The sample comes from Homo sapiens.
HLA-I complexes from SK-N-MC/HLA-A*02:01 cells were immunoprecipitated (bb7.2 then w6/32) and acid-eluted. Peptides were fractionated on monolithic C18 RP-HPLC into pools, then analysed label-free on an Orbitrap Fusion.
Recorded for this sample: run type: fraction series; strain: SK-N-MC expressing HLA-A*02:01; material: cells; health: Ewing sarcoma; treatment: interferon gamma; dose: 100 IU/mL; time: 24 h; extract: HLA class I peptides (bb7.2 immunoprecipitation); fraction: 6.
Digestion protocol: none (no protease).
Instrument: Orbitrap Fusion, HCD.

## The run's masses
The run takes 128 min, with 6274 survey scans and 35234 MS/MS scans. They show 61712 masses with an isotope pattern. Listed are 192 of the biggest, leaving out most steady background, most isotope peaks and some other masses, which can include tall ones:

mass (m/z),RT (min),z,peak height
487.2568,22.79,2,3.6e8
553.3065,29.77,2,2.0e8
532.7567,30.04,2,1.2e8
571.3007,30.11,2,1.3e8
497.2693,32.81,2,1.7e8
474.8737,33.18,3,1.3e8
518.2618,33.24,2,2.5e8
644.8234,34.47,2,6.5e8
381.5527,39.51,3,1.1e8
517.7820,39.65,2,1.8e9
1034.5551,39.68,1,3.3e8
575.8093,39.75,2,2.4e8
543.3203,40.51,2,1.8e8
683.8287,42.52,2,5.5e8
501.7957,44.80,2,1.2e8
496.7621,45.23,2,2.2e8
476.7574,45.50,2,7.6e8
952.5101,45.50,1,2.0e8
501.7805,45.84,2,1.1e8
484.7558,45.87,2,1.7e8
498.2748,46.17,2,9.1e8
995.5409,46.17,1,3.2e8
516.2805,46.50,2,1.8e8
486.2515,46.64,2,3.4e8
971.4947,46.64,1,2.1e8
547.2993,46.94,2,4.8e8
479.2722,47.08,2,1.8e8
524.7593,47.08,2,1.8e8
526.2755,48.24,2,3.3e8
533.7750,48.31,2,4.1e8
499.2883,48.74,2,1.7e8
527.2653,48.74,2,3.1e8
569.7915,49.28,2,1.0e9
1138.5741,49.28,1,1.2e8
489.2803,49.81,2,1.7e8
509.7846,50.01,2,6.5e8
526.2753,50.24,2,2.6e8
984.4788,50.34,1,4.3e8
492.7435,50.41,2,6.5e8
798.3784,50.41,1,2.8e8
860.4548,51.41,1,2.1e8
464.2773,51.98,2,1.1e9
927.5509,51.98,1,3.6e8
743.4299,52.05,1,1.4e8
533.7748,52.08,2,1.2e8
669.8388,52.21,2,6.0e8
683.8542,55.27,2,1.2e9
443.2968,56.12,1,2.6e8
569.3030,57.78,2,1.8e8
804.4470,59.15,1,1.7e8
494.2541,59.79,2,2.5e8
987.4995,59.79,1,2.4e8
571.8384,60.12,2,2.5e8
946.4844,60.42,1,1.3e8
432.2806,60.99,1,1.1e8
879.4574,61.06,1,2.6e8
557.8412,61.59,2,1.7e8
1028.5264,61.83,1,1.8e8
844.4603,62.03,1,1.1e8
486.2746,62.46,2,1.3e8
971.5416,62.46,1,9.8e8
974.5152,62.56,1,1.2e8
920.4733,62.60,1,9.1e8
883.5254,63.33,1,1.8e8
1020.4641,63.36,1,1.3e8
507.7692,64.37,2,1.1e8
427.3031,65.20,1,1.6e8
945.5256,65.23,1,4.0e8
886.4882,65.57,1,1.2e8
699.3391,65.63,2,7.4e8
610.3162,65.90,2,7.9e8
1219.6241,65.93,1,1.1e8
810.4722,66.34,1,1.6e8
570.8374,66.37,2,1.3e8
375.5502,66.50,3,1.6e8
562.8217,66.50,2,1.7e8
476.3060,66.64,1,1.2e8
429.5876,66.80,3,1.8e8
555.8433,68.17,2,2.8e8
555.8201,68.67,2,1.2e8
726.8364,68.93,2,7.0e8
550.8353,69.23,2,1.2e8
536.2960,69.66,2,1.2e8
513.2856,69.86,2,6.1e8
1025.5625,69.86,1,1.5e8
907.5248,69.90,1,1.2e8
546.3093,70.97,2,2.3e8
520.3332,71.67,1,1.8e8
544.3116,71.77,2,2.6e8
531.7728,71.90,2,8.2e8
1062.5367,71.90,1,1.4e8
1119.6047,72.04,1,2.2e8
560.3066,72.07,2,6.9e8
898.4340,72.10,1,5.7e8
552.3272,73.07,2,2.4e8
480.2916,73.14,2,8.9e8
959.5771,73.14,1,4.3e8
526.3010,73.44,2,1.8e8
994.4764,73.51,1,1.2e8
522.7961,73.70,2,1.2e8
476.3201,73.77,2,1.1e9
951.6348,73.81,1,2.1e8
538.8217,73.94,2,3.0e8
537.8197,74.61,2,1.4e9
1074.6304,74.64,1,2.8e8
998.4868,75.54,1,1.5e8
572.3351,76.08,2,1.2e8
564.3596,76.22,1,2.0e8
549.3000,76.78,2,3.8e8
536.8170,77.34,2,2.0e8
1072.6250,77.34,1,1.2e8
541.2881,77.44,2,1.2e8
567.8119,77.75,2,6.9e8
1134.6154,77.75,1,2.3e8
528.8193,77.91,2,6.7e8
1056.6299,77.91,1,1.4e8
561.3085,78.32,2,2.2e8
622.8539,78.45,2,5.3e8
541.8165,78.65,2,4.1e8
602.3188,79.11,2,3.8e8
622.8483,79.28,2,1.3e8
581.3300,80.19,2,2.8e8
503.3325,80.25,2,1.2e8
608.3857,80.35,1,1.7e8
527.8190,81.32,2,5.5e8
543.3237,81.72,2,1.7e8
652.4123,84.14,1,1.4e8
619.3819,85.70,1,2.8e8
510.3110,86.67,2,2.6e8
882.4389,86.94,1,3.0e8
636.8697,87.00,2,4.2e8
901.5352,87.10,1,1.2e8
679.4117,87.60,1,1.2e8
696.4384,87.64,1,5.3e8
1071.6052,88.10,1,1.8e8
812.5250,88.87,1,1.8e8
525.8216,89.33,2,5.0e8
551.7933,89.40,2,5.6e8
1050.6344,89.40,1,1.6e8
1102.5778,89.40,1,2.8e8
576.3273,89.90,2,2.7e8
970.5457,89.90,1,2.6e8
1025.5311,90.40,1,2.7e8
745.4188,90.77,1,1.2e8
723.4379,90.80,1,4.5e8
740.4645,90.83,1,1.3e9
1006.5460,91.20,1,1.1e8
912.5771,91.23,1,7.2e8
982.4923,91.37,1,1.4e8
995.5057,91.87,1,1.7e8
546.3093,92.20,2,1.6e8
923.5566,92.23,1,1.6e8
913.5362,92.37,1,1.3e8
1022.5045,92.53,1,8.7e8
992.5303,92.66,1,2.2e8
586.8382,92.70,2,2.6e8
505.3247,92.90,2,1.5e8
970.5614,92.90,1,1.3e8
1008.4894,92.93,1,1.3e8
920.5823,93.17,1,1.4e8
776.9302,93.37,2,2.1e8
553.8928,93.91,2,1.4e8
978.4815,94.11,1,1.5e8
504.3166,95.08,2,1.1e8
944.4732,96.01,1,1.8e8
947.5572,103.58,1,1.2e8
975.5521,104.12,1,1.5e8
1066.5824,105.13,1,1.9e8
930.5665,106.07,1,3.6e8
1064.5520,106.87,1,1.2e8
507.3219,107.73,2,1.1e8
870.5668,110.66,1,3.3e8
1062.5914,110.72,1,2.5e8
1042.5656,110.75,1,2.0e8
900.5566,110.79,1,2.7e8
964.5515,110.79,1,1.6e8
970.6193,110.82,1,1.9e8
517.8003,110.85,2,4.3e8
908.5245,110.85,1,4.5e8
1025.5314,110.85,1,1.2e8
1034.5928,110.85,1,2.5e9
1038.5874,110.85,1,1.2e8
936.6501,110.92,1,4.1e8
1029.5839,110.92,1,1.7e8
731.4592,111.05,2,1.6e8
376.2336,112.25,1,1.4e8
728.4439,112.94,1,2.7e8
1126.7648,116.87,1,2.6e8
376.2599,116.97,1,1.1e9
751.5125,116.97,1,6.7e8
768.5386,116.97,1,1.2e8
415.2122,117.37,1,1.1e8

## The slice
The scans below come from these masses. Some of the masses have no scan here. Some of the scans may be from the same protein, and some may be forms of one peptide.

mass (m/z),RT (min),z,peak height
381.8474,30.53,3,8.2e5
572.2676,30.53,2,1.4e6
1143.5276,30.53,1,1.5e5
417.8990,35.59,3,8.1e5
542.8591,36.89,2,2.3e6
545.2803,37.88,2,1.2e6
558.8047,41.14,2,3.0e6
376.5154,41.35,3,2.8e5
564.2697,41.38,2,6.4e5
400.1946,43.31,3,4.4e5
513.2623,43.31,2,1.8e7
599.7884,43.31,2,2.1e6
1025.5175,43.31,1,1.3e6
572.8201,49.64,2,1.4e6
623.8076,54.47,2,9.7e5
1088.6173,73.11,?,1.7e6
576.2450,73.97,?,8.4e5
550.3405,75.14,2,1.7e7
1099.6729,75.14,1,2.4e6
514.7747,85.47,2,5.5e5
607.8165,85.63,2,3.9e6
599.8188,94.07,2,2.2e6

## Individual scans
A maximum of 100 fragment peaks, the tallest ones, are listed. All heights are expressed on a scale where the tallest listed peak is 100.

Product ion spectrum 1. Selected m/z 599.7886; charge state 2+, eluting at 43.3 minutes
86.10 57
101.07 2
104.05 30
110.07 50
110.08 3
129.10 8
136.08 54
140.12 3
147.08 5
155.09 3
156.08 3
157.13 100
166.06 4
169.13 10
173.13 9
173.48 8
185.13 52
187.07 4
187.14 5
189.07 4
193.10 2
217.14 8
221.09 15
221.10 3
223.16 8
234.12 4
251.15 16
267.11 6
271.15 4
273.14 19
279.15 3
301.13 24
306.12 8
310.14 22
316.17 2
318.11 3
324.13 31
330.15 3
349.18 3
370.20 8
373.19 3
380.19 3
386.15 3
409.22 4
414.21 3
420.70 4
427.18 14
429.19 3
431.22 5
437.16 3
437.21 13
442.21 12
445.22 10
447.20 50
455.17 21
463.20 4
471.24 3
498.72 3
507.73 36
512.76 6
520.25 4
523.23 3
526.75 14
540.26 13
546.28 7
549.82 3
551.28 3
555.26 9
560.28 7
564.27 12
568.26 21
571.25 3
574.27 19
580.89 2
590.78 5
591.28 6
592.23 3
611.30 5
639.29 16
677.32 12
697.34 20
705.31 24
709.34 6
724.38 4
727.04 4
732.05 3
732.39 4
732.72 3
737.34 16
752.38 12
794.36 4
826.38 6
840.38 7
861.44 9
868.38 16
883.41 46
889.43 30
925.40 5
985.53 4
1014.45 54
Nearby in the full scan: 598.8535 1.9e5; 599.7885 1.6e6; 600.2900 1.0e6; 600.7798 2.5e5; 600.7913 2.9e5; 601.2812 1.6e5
Proposed peptide: ALMGEHIHYGA
Chance of being right: 99%
Protein: Cbp/p300-interacting transactivator 2 (CITED2, Q99967)
Ion assignments:
mz,ion
86.10,immonium L/I
104.05,immonium M
110.07,immonium H
136.08,immonium Y
147.08,y(2)
157.13,a(2)
185.13,b(2)
187.07,internal-GE
189.07,internal-MG
193.10,internal-YG-CO
221.09,internal-YG
223.16,internal-HI-CO
251.15,internal-HI
267.11,internal-EH
273.14,internal-HY-CO
301.13,internal-HY
306.12,internal-GEH-H2O
310.14,y(3)
316.17,b(3)
318.11,internal-MGE
324.13,internal-GEH
349.18,y(6)++
373.19,b(4)
380.19,internal-EHI
414.21,internal-IHY
429.19,y(4)-H2O
437.21,internal-GEHI
442.21,y(8)++
445.22,b(8)++
447.20,y(4)
455.17,internal-MGEH
471.24,internal-IHYG
498.72,y(9)-H2O++
507.73,y(9)++
526.75,b(9)++
551.28,internal-HIHY
555.26,b(10)++
560.28,y(5)
564.27,y(10)++
590.78,prec-H2O++
591.28,prec-H2O++ 13C
611.30,a(6)
639.29,b(6)
697.34,y(6)
724.38,a(7)
752.38,b(7)
826.38,y(7)
861.44,a(8)
883.41,y(8)
889.43,b(8)
1014.45,y(9)

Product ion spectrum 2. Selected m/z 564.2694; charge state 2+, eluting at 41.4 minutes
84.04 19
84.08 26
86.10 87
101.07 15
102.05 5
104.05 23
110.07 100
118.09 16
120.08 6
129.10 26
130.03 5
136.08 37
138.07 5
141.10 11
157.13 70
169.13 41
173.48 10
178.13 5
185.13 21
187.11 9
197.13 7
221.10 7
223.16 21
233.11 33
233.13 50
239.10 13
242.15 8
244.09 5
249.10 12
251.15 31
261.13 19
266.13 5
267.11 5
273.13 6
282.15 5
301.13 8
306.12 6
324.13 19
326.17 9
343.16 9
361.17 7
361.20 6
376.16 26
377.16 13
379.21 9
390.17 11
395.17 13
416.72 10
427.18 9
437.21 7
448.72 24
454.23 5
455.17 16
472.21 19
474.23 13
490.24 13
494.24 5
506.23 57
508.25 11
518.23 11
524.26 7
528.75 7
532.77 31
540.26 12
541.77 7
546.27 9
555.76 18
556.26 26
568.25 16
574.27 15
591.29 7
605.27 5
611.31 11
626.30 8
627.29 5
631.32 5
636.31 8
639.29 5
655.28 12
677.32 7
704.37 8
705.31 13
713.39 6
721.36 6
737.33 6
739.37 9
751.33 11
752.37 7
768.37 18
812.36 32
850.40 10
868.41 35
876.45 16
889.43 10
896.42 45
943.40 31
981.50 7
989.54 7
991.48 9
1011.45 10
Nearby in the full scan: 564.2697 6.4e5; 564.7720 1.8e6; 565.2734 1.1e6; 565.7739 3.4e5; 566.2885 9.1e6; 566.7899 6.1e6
Relative to scan 1, this peptide measures about 71.04 Da lighter. Shared peaks include that scan's b(2), b(6), b(7) and b(8). Shifted by that mass: that scan's y(3) to 239.10 (y(2) here), y(4) to 376.16 (y(3) here), y(6) to 626.30 (y(5) here), y(8) to 812.36 (y(7) here), y(9) to 943.40 (y(8) here).
Proposed peptide: ALMGEHIHYG
Chance of being right: 99%
Protein: Cbp/p300-interacting transactivator 2 (CITED2, Q99967)
Ion assignments:
mz,ion
84.04,immonium E-H2O
86.10,immonium L/I
102.05,immonium E
104.05,immonium M
110.07,immonium H
136.08,immonium Y
157.13,a(2)
185.13,b(2)
239.10,y(2)
306.12,internal-GEH-H2O
324.13,internal-GEH
376.16,y(3)
437.21,internal-GEHI
455.17,internal-MGEH
472.21,y(8)++
528.75,y(9)++
555.76,prec-NH3++
626.30,y(5)
639.29,b(6)
737.33,y(6)-H2O
752.37,b(7)
812.36,y(7)
889.43,b(8)
943.40,y(8)
Another precursor seems to contribute: M(+15.99)LEQHLQDV [z=2] - y(1) 118.09, y(2) 233.11, b(2) 261.13, y(3) 361.17, b(3) 390.17, y(5) 611.31, b(5) 655.28, y(6) 739.37, b(6) 768.37, y(7) 868.41, b(7) 896.42, y(8) 981.50, b(8) 1011.45

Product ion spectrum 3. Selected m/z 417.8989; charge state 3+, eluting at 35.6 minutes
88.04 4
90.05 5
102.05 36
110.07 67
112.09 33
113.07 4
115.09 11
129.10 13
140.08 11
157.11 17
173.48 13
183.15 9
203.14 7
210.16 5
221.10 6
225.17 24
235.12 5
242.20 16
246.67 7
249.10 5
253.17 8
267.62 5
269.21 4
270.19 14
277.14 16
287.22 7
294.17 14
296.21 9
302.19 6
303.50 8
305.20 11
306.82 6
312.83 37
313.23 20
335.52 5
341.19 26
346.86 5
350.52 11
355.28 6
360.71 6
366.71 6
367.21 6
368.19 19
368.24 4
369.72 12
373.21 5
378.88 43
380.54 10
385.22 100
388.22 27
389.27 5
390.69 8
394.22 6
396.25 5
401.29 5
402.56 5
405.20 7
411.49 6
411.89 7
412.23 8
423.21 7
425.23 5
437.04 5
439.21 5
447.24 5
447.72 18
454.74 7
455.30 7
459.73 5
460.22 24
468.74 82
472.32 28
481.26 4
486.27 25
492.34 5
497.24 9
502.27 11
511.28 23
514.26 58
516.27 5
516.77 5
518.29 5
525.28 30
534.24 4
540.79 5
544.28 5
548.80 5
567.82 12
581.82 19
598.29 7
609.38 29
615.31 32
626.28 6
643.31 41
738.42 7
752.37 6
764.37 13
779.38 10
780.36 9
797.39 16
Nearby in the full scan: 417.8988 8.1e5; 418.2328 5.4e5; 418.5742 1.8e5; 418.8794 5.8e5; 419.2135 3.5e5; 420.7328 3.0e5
Proposed peptide: RLDEEHRLIA
Chance of being right: 99%
Protein: Dystrobrevin alpha (DTNA, Q9Y4J8) (or a close relative)
Ion assignments:
mz,ion
88.04,immonium D
90.05,y(1)
102.05,immonium E
110.07,immonium H
112.09,immonium R-NH3
203.14,y(2)
242.20,a(2)
253.17,b(2)-NH3
270.19,b(2)
294.17,internal-HR
305.20,y(5)++
360.71,y(6)-H2O++
367.21,b(3)-H2O
368.19,b(3)-NH3
369.72,y(6)++
385.22,b(3)
390.69,b(6)++
405.20,internal-EHR-H2O
411.89,prec-H2O+++
412.23,prec-H2O+++ 13C
423.21,internal-EHR
425.23,y(7)-H2O++
455.30,y(4)-NH3
459.73,b(7)-H2O++
460.22,b(7)-NH3++
468.74,b(7)++
472.32,y(4)
486.27,a(4)
497.24,b(4)-NH3
514.26,b(4)
516.27,b(8)-H2O++
516.77,b(8)-H2O++ 13C
525.28,b(8)++
581.82,b(9)++
609.38,y(5)
615.31,a(5)
626.28,b(5)-NH3
643.31,b(5)
738.42,y(6)
752.37,a(6)
780.36,b(6)

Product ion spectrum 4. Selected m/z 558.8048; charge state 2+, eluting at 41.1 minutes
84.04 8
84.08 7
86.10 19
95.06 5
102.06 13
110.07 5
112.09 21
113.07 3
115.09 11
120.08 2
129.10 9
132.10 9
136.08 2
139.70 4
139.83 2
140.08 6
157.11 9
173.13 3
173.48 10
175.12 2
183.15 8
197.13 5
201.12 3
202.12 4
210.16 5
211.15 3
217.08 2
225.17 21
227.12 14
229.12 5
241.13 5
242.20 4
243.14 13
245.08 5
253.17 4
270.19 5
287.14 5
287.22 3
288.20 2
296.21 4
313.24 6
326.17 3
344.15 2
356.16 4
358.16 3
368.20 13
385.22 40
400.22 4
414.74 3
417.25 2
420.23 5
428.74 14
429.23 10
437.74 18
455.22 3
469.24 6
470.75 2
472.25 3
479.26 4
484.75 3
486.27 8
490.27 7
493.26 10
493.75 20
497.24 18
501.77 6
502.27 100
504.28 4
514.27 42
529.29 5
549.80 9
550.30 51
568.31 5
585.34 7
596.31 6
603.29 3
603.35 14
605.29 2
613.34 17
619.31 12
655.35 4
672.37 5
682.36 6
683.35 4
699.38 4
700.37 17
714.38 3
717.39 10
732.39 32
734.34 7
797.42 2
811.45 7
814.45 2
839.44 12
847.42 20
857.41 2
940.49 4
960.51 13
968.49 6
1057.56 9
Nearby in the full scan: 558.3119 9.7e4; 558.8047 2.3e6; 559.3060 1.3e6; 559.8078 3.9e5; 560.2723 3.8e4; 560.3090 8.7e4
Proposed peptide: RLDEVSREL
Chance of being right: 99%
Protein: Ribosome-binding protein 1 (RRBP1, Q9P2E9)
Ion assignments:
mz,ion
84.04,immonium E-H2O
86.10,immonium L/I
102.06,immonium E
112.09,immonium R-NH3
132.10,y(1)
201.12,internal-LD-CO
217.08,internal-DE-CO
229.12,internal-LD
242.20,a(2)
243.14,y(2)-H2O
245.08,internal-DE
253.17,b(2)-NH3
270.19,b(2)
344.15,internal-DEV
358.16,internal-LDE
368.20,b(3)-NH3
385.22,b(3)
400.22,y(3)-NH3
417.25,y(3)
420.23,b(7)-NH3++
428.74,b(7)++
472.25,internal-EVSR
484.75,b(8)-NH3++
486.27,y(4)-H2O
493.26,b(8)++
497.24,b(4)-NH3
504.28,y(4)
514.27,b(4)
549.80,prec-H2O++
550.30,prec-NH3++
585.34,y(5)-H2O
596.31,b(5)-NH3
603.35,y(5)
613.34,b(5)
672.37,a(6)
682.36,b(6)-H2O
683.35,b(6)-NH3
700.37,b(6)
714.38,y(6)-H2O
732.39,y(6)
839.44,b(7)-NH3
847.42,y(7)
960.51,y(8)
968.49,b(8)-NH3

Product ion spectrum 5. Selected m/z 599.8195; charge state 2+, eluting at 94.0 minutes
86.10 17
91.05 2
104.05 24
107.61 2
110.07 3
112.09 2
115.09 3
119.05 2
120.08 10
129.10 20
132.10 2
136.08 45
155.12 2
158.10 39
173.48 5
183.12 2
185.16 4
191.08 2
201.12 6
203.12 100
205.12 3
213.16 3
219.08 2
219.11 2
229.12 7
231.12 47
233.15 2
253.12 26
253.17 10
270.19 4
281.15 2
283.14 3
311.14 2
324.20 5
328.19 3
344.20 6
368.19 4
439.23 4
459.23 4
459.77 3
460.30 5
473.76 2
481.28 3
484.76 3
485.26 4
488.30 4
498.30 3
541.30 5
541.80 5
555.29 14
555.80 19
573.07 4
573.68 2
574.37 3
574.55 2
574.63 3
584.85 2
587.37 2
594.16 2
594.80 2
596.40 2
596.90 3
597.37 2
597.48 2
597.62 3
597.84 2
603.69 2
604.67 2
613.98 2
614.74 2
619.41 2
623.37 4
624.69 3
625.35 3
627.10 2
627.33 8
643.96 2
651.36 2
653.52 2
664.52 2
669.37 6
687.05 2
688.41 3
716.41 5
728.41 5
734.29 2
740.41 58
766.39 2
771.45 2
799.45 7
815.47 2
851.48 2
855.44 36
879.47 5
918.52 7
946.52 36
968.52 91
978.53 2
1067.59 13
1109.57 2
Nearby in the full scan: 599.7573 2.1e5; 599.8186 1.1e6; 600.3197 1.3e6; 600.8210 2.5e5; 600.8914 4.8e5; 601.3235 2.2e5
Proposed peptide: MVLDLRAFYA
Chance of being right: 99%
Protein: Proteasome activator complex subunit 2 (PSME2, Q9UL46)
Ion assignments:
mz,ion
86.10,immonium L/I
104.05,immonium M
112.09,immonium R-NH3
120.08,immonium F
136.08,immonium Y
185.16,internal-VL-CO
201.12,internal-LD-CO
203.12,a(2)
213.16,internal-VL
219.11,internal-AF
229.12,internal-LD
231.12,b(2)
253.12,y(2)
270.19,internal-LR
283.14,internal-FY-CO
311.14,internal-FY
328.19,internal-VLD
344.20,b(3)
459.23,b(4)
473.76,b(8)++
484.76,y(8)++
488.30,internal-LRAF
498.30,internal-LDLR
555.29,b(9)++
627.33,y(5)
728.41,b(6)
740.41,y(6)
771.45,a(7)
799.45,b(7)
855.44,y(7)
918.52,a(8)
946.52,b(8)
968.52,y(8)
1067.59,y(9)
1109.57,b(9)

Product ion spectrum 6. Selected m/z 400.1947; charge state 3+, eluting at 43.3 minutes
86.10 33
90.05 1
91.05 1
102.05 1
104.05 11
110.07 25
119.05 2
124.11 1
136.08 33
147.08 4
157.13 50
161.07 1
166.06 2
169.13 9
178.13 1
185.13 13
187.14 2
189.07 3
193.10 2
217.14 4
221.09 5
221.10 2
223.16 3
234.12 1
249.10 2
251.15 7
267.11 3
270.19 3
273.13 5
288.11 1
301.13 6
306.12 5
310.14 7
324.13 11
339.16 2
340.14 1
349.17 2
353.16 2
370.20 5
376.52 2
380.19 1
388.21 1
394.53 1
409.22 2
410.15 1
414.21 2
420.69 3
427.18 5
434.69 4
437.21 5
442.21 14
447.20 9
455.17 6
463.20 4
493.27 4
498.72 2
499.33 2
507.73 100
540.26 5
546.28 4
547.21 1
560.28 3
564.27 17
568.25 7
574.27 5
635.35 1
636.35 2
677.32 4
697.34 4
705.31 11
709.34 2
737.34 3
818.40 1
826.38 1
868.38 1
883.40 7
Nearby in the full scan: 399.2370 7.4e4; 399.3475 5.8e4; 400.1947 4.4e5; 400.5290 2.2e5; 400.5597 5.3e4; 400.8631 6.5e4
The same neutral mass as scan 1, at another charge and at about the same time. Shared peaks include scan 1's y(5), y(6), y(6)++, y(7), y(8), y(8)++, y(9)++ and y(10)++.
Proposed peptide: ALMGEHIHYGA
Chance of being right: 99%
Protein: Cbp/p300-interacting transactivator 2 (CITED2, Q99967)
Ion assignments:
mz,ion
86.10,immonium L/I
90.05,y(1)
102.05,immonium E
104.05,immonium M
110.07,immonium H
136.08,immonium Y
147.08,y(2)
157.13,a(2)
161.07,internal-MG-CO
185.13,b(2)
189.07,internal-MG
193.10,internal-YG-CO
221.09,internal-YG
223.16,internal-HI-CO
249.10,internal-EH-H2O
251.15,internal-HI
267.11,internal-EH
273.13,internal-HY-CO
301.13,internal-HY
306.12,internal-GEH-H2O
310.14,y(3)
324.13,internal-GEH
349.17,y(6)++
376.52,y(10)+++
380.19,internal-EHI
388.21,internal-HIH
414.21,internal-IHY
437.21,internal-GEHI
442.21,y(8)++
447.20,y(4)
455.17,internal-MGEH
498.72,y(9)-H2O++
507.73,y(9)++
560.28,y(5)
564.27,y(10)++
697.34,y(6)
826.38,y(7)
883.40,y(8)

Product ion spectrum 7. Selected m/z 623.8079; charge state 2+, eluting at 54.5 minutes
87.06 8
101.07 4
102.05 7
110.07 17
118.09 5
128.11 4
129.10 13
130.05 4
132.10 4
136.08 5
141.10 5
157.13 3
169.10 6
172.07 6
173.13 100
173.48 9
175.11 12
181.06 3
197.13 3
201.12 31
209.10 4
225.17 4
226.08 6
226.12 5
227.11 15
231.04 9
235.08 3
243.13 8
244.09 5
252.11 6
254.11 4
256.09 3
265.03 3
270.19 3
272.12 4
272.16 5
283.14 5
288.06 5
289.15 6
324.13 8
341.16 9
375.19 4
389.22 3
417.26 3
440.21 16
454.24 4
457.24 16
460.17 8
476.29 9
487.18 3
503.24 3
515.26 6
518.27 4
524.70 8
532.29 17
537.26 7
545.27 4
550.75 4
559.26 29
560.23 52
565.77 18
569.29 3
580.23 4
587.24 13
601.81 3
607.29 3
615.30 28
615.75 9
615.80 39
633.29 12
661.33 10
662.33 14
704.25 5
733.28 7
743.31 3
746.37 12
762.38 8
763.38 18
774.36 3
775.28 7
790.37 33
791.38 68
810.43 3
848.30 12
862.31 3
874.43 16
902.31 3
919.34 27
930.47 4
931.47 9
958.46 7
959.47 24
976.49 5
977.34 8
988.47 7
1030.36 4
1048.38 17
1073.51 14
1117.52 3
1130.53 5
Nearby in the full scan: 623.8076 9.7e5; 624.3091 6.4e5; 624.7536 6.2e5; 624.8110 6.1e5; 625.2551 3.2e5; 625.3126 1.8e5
Proposed peptide: RIFDEEPANGV
Chance of being right: 99%
Protein: Zinc finger protein 180 (ZNF180, Q9UJW8)
Ion assignments:
mz,ion
87.06,immonium N
102.05,immonium E
118.09,y(1)
175.11,y(2)
270.19,b(2)
272.12,y(3)-NH3
289.15,y(3)
417.26,b(3)
440.21,y(5)-NH3
457.24,y(5)
515.26,b(4)-NH3
532.29,b(4)
661.33,b(5)
762.38,a(6)
790.37,b(6)
930.47,a(8)
958.46,b(8)

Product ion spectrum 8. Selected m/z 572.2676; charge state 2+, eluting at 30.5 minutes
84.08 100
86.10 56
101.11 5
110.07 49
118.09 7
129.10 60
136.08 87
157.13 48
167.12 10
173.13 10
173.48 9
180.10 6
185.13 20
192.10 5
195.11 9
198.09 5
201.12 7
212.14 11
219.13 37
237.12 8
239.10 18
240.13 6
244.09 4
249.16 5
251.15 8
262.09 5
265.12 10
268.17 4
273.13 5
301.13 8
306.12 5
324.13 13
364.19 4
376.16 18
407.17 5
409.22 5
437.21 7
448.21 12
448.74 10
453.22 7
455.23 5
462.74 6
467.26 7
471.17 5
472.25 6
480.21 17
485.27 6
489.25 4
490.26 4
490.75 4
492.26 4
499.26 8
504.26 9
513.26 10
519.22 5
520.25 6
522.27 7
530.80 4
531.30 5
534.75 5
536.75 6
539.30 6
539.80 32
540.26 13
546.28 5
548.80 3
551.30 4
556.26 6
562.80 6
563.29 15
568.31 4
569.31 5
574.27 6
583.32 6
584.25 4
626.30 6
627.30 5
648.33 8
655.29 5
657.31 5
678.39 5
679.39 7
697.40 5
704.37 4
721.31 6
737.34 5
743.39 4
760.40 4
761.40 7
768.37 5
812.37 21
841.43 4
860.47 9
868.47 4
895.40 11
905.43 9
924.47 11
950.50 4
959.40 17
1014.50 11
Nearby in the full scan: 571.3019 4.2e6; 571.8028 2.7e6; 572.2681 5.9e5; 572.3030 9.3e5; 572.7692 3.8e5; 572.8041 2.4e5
Compared with scan 2, the neutral mass is about 16.00 Da heavier. The peaks in common include that scan's b(2), y(2), y(3), y(5) and y(7). Shifted by that mass, divided by the ion's charge: that scan's b(6) to 655.29, b(7) to 768.37, b(8) to 905.43, y(8) to 959.40, y(8)++ to 480.21.
Proposed peptide: ALM(+15.99)GEHIHYG
Chance of being right: 99%
Protein: Cbp/p300-interacting transactivator 2 (CITED2, Q99967)
Ion assignments:
mz,ion
86.10,immonium L/I
110.07,immonium H
136.08,immonium Y
157.13,a(2)
167.12,b(2)-H2O
185.13,b(2)
239.10,y(2)
268.17,b(3)-CH4SO
306.12,internal-GEH-H2O
324.13,internal-GEH
376.16,y(3)
437.21,internal-GEHI
448.21,y(8)-CH4SO++
453.22,b(8)++
471.17,internal-M(+15.99)GEH
480.21,y(8)++
489.25,y(4)
534.75,b(9)++
536.75,y(9)++
540.26,prec-CH4SO++
626.30,y(5)
655.29,b(6)
704.37,b(7)-CH4SO
737.34,y(6)-H2O
768.37,b(7)
812.37,y(7)
841.43,b(8)-CH4SO
895.40,y(8)-CH4SO
905.43,b(8)
959.40,y(8)

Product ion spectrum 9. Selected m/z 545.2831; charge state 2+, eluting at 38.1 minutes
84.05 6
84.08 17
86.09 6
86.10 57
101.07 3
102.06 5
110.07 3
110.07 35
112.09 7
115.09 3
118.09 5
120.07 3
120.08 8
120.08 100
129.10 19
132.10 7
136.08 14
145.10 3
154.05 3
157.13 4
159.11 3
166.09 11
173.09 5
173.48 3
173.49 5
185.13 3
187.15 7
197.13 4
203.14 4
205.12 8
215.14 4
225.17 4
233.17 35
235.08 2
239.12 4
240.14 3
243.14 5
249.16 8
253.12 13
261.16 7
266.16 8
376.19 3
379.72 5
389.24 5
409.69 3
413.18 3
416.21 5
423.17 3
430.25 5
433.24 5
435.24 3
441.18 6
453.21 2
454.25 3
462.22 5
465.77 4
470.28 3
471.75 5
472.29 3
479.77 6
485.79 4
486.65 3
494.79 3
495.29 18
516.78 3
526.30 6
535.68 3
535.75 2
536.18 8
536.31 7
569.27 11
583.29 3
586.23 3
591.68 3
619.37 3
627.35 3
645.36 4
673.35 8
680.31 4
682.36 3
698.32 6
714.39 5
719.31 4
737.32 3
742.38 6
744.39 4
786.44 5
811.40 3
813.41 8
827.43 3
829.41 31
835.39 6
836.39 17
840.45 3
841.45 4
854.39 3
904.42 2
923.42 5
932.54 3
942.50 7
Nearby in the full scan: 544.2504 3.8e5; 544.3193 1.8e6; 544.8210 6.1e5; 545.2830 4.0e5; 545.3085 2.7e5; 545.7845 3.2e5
Proposed peptide: FLDSTHKEL
Chance of being right: 99%
Protein: Unconventional myosin-Ib (MYO1B, O43795)
Ion assignments:
mz,ion
84.05,immonium E-H2O
84.08,immonium K-NH3
86.10,immonium L/I
102.06,immonium E
110.07,immonium H
120.08,immonium F
132.10,y(1)
233.17,a(2)
239.12,internal-TH
243.14,y(2)-H2O
261.16,b(2)
266.16,internal-HK
376.19,b(3)
389.24,y(3)
441.18,internal-DSTH
454.25,internal-STHK
471.75,y(8)++
526.30,y(4)
627.35,y(5)
714.39,y(6)
811.40,y(7)-H2O
942.50,y(8)

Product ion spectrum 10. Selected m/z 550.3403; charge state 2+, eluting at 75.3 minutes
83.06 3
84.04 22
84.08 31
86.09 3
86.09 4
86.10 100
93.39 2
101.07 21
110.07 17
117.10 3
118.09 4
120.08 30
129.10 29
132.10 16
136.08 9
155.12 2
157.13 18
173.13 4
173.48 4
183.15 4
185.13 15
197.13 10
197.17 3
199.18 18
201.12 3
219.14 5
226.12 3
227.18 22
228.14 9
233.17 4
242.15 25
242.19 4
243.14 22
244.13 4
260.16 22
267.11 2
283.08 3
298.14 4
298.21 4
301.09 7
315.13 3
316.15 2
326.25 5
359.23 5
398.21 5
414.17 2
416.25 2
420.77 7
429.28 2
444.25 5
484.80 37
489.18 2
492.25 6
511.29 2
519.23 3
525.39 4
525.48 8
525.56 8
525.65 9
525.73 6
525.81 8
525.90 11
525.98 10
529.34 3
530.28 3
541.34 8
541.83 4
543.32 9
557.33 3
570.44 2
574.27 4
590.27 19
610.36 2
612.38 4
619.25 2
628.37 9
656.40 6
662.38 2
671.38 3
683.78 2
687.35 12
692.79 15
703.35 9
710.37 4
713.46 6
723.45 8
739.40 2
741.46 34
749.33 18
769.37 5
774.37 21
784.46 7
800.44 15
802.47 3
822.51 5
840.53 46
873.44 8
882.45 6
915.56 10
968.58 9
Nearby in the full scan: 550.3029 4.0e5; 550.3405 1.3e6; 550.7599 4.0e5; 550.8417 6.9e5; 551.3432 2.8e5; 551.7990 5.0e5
Proposed peptide: ALLKDSIVQL
Chance of being right: 99%
Protein: cAMP-dependent protein kinase type I-alpha regulatory subunit (PRKAR1A, P10644)
Ion assignments:
mz,ion
84.04,immonium Q-NH3
84.08,immonium K-NH3
86.10,immonium L/I
101.07,immonium Q
132.10,y(1)
157.13,a(2)
185.13,b(2)
242.15,y(2)-H2O
243.14,y(2)-NH3
260.16,y(2)
298.14,internal-DSI-H2O
298.21,b(3)
316.15,internal-DSI
359.23,y(3)
420.77,b(8)++
444.25,internal-LKDS
484.80,b(9)++
541.34,b(5)
541.83,prec-NH3++
610.36,b(6)-H2O
628.37,b(6)
713.46,a(7)
723.45,b(7)-H2O
741.46,b(7)
784.46,y(7)-H2O
802.47,y(7)
822.51,b(8)-H2O
840.53,b(8)
915.56,y(8)
968.58,b(9)

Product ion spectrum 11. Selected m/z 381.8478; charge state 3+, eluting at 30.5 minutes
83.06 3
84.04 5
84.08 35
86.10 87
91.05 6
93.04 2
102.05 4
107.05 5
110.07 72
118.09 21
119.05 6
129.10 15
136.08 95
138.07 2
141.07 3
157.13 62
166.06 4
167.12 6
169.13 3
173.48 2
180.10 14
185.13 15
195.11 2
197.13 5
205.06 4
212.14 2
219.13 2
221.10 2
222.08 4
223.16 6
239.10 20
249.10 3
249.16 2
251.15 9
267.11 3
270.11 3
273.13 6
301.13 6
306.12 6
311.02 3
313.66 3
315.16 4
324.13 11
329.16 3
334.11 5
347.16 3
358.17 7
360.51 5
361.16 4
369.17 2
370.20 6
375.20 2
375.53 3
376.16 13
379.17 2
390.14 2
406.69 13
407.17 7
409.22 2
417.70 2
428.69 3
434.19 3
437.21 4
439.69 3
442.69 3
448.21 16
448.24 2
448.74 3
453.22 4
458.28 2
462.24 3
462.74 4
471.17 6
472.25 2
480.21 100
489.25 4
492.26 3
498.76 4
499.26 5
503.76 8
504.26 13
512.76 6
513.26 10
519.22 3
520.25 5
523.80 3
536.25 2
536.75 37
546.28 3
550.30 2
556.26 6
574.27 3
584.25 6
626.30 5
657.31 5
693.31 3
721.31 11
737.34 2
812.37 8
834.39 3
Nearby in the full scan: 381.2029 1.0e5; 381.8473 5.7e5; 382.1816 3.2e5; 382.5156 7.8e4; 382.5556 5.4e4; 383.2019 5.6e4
The same neutral mass as scan 8, in a different charge state and at about the same time. Shared peaks include scan 8's b(8)++, y(2), y(3), y(4), y(5), y(7), y(8)++ and y(9)++.
Proposed peptide: ALM(+15.99)GEHIHYG
Chance of being right: 99%
Protein: Cbp/p300-interacting transactivator 2 (CITED2, Q99967)
Ion assignments:
mz,ion
84.04,immonium E-H2O
86.10,immonium L/I
102.05,immonium E
110.07,immonium H
136.08,immonium Y
157.13,a(2)
167.12,b(2)-H2O
185.13,b(2)
205.06,internal-M(+15.99)G
223.16,internal-HI-CO
239.10,y(2)
249.10,internal-EH-H2O
251.15,internal-HI
267.11,internal-EH
273.13,internal-HY-CO
301.13,internal-HY
306.12,internal-GEH-H2O
313.66,y(5)++
324.13,internal-GEH
358.17,y(9)+++
360.51,prec-CH4SO+++
369.17,y(6)-H2O++
376.16,y(3)
406.69,y(7)++
437.21,internal-GEHI
448.21,y(8)-CH4SO++
453.22,b(8)++
471.17,internal-M(+15.99)GEH
480.21,y(8)++
489.25,y(4)
536.75,y(9)++
626.30,y(5)
737.34,y(6)-H2O
812.37,y(7)

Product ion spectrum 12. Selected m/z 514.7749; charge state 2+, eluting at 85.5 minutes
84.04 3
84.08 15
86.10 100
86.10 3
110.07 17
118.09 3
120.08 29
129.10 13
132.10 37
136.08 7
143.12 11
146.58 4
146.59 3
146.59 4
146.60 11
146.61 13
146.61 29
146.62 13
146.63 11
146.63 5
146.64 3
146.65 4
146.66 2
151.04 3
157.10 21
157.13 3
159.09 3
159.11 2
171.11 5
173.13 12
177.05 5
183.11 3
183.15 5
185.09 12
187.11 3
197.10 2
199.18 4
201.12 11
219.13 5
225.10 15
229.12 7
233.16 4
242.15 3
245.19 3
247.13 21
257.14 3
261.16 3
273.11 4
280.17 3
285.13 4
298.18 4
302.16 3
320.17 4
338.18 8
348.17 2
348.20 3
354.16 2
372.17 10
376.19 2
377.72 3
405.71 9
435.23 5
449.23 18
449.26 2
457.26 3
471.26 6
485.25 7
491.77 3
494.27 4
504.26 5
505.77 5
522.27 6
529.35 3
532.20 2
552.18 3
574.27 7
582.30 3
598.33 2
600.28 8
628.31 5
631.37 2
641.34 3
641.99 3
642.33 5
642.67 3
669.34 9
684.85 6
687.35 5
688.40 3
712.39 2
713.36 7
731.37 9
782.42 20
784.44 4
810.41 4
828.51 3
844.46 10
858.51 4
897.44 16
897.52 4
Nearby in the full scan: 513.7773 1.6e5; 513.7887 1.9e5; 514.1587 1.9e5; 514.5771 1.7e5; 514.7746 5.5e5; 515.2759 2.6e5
Proposed peptide: SPISHFLDL
Chance of being right: 99%
Protein: Fanconi anemia group I protein (FANCI, Q9NVI1)
Ion assignments:
mz,ion
86.10,immonium L/I
110.07,immonium H
120.08,immonium F
132.10,y(1)
157.10,a(2)
173.13,internal-IS-CO
183.11,internal-IS-H2O
185.09,b(2)
197.10,internal-SH-CO
201.12,internal-IS
225.10,internal-SH
229.12,y(2)-H2O
233.16,internal-FL-CO
247.13,y(2)
257.14,internal-HF-CO
261.16,internal-FL
280.17,b(3)-H2O
285.13,internal-HF
298.18,b(3)
320.17,internal-ISH-H2O
338.18,internal-ISH
354.16,internal-SHF-H2O
372.17,internal-SHF
376.19,internal-FLD
435.23,internal-PISH
449.23,b(8)++
471.26,y(8)++
485.25,internal-ISHF
494.27,a(5)
504.26,b(5)-H2O
505.77,prec-H2O++
522.27,b(5)
582.30,internal-PISHF
641.34,a(6)
669.34,b(6)
713.36,y(6)-H2O
731.37,y(6)
782.42,b(7)
844.46,y(7)
897.44,b(8)

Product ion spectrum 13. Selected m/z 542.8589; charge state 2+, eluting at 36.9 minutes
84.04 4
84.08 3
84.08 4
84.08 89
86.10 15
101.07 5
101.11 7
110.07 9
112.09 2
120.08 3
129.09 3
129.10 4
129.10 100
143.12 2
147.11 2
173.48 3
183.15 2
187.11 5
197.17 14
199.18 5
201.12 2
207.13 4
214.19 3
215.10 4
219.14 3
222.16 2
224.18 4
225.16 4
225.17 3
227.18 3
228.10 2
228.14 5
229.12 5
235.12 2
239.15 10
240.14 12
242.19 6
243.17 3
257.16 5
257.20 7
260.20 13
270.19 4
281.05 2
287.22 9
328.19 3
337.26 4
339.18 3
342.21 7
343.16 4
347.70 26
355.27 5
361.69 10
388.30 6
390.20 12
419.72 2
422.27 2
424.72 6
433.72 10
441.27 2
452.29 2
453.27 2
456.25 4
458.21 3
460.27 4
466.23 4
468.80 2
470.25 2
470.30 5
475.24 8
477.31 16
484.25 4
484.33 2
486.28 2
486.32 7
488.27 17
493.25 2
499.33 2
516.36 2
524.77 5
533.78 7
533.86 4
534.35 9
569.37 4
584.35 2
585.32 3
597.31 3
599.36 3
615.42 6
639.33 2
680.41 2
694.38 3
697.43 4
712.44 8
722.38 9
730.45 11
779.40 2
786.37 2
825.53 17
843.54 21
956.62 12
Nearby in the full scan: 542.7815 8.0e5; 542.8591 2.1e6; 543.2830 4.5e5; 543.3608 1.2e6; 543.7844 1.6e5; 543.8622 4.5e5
Proposed peptide: KLIDVQKKL
Chance of being right: 99%
Protein: Probable ATP-dependent RNA helicase DDX10 (DDX10, Q13206)
Ion assignments:
mz,ion
84.04,immonium Q-NH3
84.08,immonium K-NH3
86.10,immonium L/I
101.07,immonium Q
101.11,a(1)
214.19,a(2)
224.18,b(2)-H2O
225.16,b(2)-NH3
242.19,b(2)
243.17,y(2)-NH3
260.20,y(2)
328.19,internal-IDV
337.26,b(3)-H2O
342.21,internal-LID
343.16,internal-DVQ
355.27,b(3)
388.30,y(3)
422.27,y(7)++
441.27,internal-LIDV
452.29,b(4)-H2O
453.27,b(4)-NH3
456.25,internal-IDVQ
468.80,b(8)-NH3++
470.30,b(4)
477.31,b(8)++
484.33,internal-VQKK
499.33,y(4)-NH3
516.36,y(4)
533.86,prec-H2O++
534.35,prec-NH3++
569.37,b(5)
615.42,y(5)
680.41,b(6)-NH3
697.43,b(6)
712.44,y(6)-H2O
730.45,y(6)
825.53,b(7)
843.54,y(7)
956.62,y(8)

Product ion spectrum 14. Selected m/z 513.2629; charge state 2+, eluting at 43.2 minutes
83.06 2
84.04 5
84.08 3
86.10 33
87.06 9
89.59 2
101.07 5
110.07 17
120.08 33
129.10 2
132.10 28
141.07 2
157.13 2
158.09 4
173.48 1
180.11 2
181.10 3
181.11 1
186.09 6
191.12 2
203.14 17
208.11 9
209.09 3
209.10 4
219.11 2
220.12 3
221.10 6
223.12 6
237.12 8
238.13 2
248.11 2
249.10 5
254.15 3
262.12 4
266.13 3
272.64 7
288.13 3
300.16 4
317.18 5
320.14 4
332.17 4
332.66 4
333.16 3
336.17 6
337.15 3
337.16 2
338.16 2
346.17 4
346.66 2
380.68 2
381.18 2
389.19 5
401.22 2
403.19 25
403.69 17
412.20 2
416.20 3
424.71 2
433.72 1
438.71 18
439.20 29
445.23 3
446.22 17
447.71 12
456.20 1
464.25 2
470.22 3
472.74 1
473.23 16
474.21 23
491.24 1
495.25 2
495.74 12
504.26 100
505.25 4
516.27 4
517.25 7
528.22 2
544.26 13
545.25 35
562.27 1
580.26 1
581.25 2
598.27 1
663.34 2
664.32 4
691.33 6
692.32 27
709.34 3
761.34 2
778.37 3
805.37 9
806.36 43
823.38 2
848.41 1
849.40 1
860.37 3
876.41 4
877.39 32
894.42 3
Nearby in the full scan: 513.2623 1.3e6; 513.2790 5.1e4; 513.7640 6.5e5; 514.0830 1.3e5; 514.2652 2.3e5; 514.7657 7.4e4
Proposed peptide: QPQHAFNAL
Chance of being right: 99%
Protein: Cbp/p300-interacting transactivator 2 (CITED2, Q99967)
Ion assignments:
mz,ion
84.04,immonium Q-NH3
86.10,immonium L/I
87.06,immonium N
101.07,a(1)
110.07,immonium H
120.08,immonium F
132.10,y(1)
158.09,internal-NA-CO
181.11,internal-HA-CO
186.09,internal-NA
191.12,internal-AF-CO
203.14,y(2)
208.11,b(2)-H2O
209.09,b(2)-NH3
209.10,internal-HA
219.11,internal-AF
237.12,b(4)-H2O++
238.13,internal-QH-CO
262.12,internal-FN
266.13,internal-QH
272.64,b(5)-H2O++
300.16,y(3)-NH3
317.18,y(3)
333.16,internal-AFN
336.17,b(3)-H2O
337.15,b(3)-NH3
337.16,internal-QHA
346.17,b(6)-H2O++
346.66,b(6)-NH3++
403.19,b(7)-H2O++
403.69,b(7)-NH3++
412.20,b(7)++
438.71,b(8)-H2O++
439.20,b(8)-NH3++
447.71,b(8)++
464.25,y(4)
470.22,internal-HAFN
473.23,b(4)-H2O
474.21,b(4)-NH3
491.24,b(4)
504.26,prec-H2O++
544.26,b(5)-H2O
545.25,b(5)-NH3
562.27,b(5)
691.33,b(6)-H2O
692.32,b(6)-NH3
709.34,b(6)
805.37,b(7)-H2O
806.36,b(7)-NH3
823.38,b(7)
876.41,b(8)-H2O
877.39,b(8)-NH3
894.42,b(8)

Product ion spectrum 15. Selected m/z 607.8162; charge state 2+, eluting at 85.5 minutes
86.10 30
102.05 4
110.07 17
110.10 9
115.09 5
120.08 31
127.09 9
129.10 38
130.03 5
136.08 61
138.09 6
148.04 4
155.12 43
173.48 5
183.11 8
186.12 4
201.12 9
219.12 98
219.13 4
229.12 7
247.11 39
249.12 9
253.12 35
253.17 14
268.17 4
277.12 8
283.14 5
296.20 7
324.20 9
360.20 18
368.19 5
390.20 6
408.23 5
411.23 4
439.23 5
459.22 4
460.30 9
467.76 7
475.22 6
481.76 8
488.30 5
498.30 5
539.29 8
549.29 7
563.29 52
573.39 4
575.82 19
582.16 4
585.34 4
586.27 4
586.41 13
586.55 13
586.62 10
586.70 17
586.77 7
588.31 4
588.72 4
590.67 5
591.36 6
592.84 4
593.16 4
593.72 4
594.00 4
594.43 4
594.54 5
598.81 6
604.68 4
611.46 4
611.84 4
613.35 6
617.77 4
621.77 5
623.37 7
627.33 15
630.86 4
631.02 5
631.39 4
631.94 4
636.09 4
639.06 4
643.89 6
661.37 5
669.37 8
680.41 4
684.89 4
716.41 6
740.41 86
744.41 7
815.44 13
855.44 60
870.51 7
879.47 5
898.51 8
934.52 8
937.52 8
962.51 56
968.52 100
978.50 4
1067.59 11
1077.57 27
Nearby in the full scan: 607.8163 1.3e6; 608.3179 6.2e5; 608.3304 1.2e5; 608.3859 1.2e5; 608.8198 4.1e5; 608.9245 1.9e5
Relative to scan 5, the neutral mass is about 15.99 Da heavier. The peaks in common include scan 5's y(2), y(5), y(6), y(7), y(8) and y(9). Shifted by that mass: scan 5's b(2) to 247.11, b(3) to 360.20, b(4) to 475.22, b(6) to 744.41, b(7) to 815.44.
Proposed peptide: M(+15.99)VLDLRAFYA
Chance of being right: 99%
Protein: Proteasome activator complex subunit 2 (PSME2, Q9UL46)
Ion assignments:
mz,ion
86.10,immonium L/I
120.08,immonium F
136.08,immonium Y
183.11,b(2)-CH4SO
201.12,internal-LD-CO
219.12,a(2)
229.12,internal-LD
247.11,b(2)
253.12,y(2)
296.20,b(3)-CH4SO
360.20,b(3)
408.23,b(7)++
411.23,b(4)-CH4SO
475.22,b(4)
481.76,b(8)++
488.30,internal-LRAF
498.30,internal-LDLR
563.29,b(9)++
575.82,prec-CH4SO++
588.31,b(5)
598.81,prec-H2O++
627.33,y(5)
680.41,b(6)-CH4SO
716.41,a(6)
740.41,y(6)
744.41,b(6)
815.44,b(7)
855.44,y(7)
898.51,b(8)-CH4SO
934.52,a(8)
962.51,b(8)
968.52,y(8)
1067.59,y(9)

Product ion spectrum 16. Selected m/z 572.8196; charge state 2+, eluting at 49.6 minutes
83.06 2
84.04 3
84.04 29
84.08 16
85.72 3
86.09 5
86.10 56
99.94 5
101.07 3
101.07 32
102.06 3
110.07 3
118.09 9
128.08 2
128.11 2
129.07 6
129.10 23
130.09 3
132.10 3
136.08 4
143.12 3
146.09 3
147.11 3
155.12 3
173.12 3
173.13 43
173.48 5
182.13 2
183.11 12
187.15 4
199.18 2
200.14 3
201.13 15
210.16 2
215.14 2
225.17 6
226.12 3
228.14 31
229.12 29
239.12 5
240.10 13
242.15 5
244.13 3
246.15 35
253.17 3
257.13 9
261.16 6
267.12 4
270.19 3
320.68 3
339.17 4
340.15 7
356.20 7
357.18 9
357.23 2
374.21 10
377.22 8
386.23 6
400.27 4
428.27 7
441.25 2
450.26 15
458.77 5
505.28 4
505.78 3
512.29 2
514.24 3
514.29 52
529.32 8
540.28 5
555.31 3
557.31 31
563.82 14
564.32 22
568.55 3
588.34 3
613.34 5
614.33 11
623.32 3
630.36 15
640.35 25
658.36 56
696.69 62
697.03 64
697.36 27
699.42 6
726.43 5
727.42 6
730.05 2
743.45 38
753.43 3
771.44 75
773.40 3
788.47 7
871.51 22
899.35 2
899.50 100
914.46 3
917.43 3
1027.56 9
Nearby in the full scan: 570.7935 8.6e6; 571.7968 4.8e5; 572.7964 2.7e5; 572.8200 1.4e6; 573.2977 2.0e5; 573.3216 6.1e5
Proposed peptide: RLSAETLQQV
Chance of being right: 99%
Protein: Pseudouridylate synthase 1 homolog (PUS1, Q9Y606)
Ion assignments:
mz,ion
84.04,immonium E-H2O
86.10,immonium L/I
101.07,immonium Q
102.06,immonium E
118.09,y(1)
173.13,internal-LS-CO
183.11,internal-LS-H2O
187.15,internal-TL-CO
201.13,internal-LS
215.14,internal-TL
228.14,y(2)-H2O
229.12,y(2)-NH3
242.15,internal-LQ
246.15,y(2)
253.17,b(2)-NH3
257.13,internal-QQ
270.19,b(2)
320.68,b(6)-H2O++
356.20,y(3)-H2O
357.18,y(3)-NH3
357.23,b(3)
374.21,y(3)
377.22,b(7)-H2O++
386.23,b(7)++
400.27,a(4)
428.27,b(4)
441.25,b(8)-H2O++
450.26,b(8)++
505.28,b(9)-H2O++
505.78,b(9)-NH3++
514.29,b(9)++
529.32,a(5)
540.28,b(5)-NH3
557.31,b(5)
563.82,prec-H2O++
564.32,prec-NH3++
588.34,y(5)
630.36,a(6)
640.35,b(6)-H2O
658.36,b(6)
743.45,a(7)
753.43,b(7)-H2O
771.44,b(7)
871.51,a(8)
899.50,b(8)
1027.56,b(9)

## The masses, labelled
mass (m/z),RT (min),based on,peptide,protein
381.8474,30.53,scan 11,ALM(+15.99)GEHIHYG,CITED2
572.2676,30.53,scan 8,ALM(+15.99)GEHIHYG,CITED2
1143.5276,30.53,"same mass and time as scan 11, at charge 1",ALM(+15.99)GEHIHYG,CITED2
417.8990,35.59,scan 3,RLDEEHRLIA,DTNA (or a close relative)
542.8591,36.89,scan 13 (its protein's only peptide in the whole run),KLIDVQKKL,DDX10 (rests on one peptide)
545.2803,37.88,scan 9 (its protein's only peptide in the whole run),FLDSTHKEL,MYO1B (rests on one peptide)
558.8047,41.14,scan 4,RLDEVSREL,RRBP1
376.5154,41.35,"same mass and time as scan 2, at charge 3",ALMGEHIHYG,CITED2
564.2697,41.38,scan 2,ALMGEHIHYG,CITED2
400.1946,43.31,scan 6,ALMGEHIHYGA,CITED2
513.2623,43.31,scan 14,QPQHAFNAL,CITED2
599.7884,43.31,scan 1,ALMGEHIHYGA,CITED2
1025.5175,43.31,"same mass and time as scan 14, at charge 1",QPQHAFNAL,CITED2
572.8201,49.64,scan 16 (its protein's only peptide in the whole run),RLSAETLQQV,PUS1 (rests on one peptide)
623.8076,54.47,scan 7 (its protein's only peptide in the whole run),RIFDEEPANGV,ZNF180 (rests on one peptide)
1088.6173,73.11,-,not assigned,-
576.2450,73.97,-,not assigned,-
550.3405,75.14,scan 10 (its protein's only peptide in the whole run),ALLKDSIVQL,PRKAR1A (rests on one peptide)
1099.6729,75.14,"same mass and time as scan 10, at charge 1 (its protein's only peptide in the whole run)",ALLKDSIVQL,PRKAR1A (rests on one peptide)
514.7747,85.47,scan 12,SPISHFLDL,FANCI
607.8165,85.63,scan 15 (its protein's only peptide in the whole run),M(+15.99)VLDLRAFYA,PSME2 (rests on one peptide)
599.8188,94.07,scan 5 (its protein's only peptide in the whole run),MVLDLRAFYA,PSME2 (rests on one peptide)

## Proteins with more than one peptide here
- Scans 1, 2, 6, 8, 11 and 14: 3 peptides of Cbp/p300-interacting transactivator 2 (CITED2, Q99967). These scans cover residues 43-60 of its 270 residues.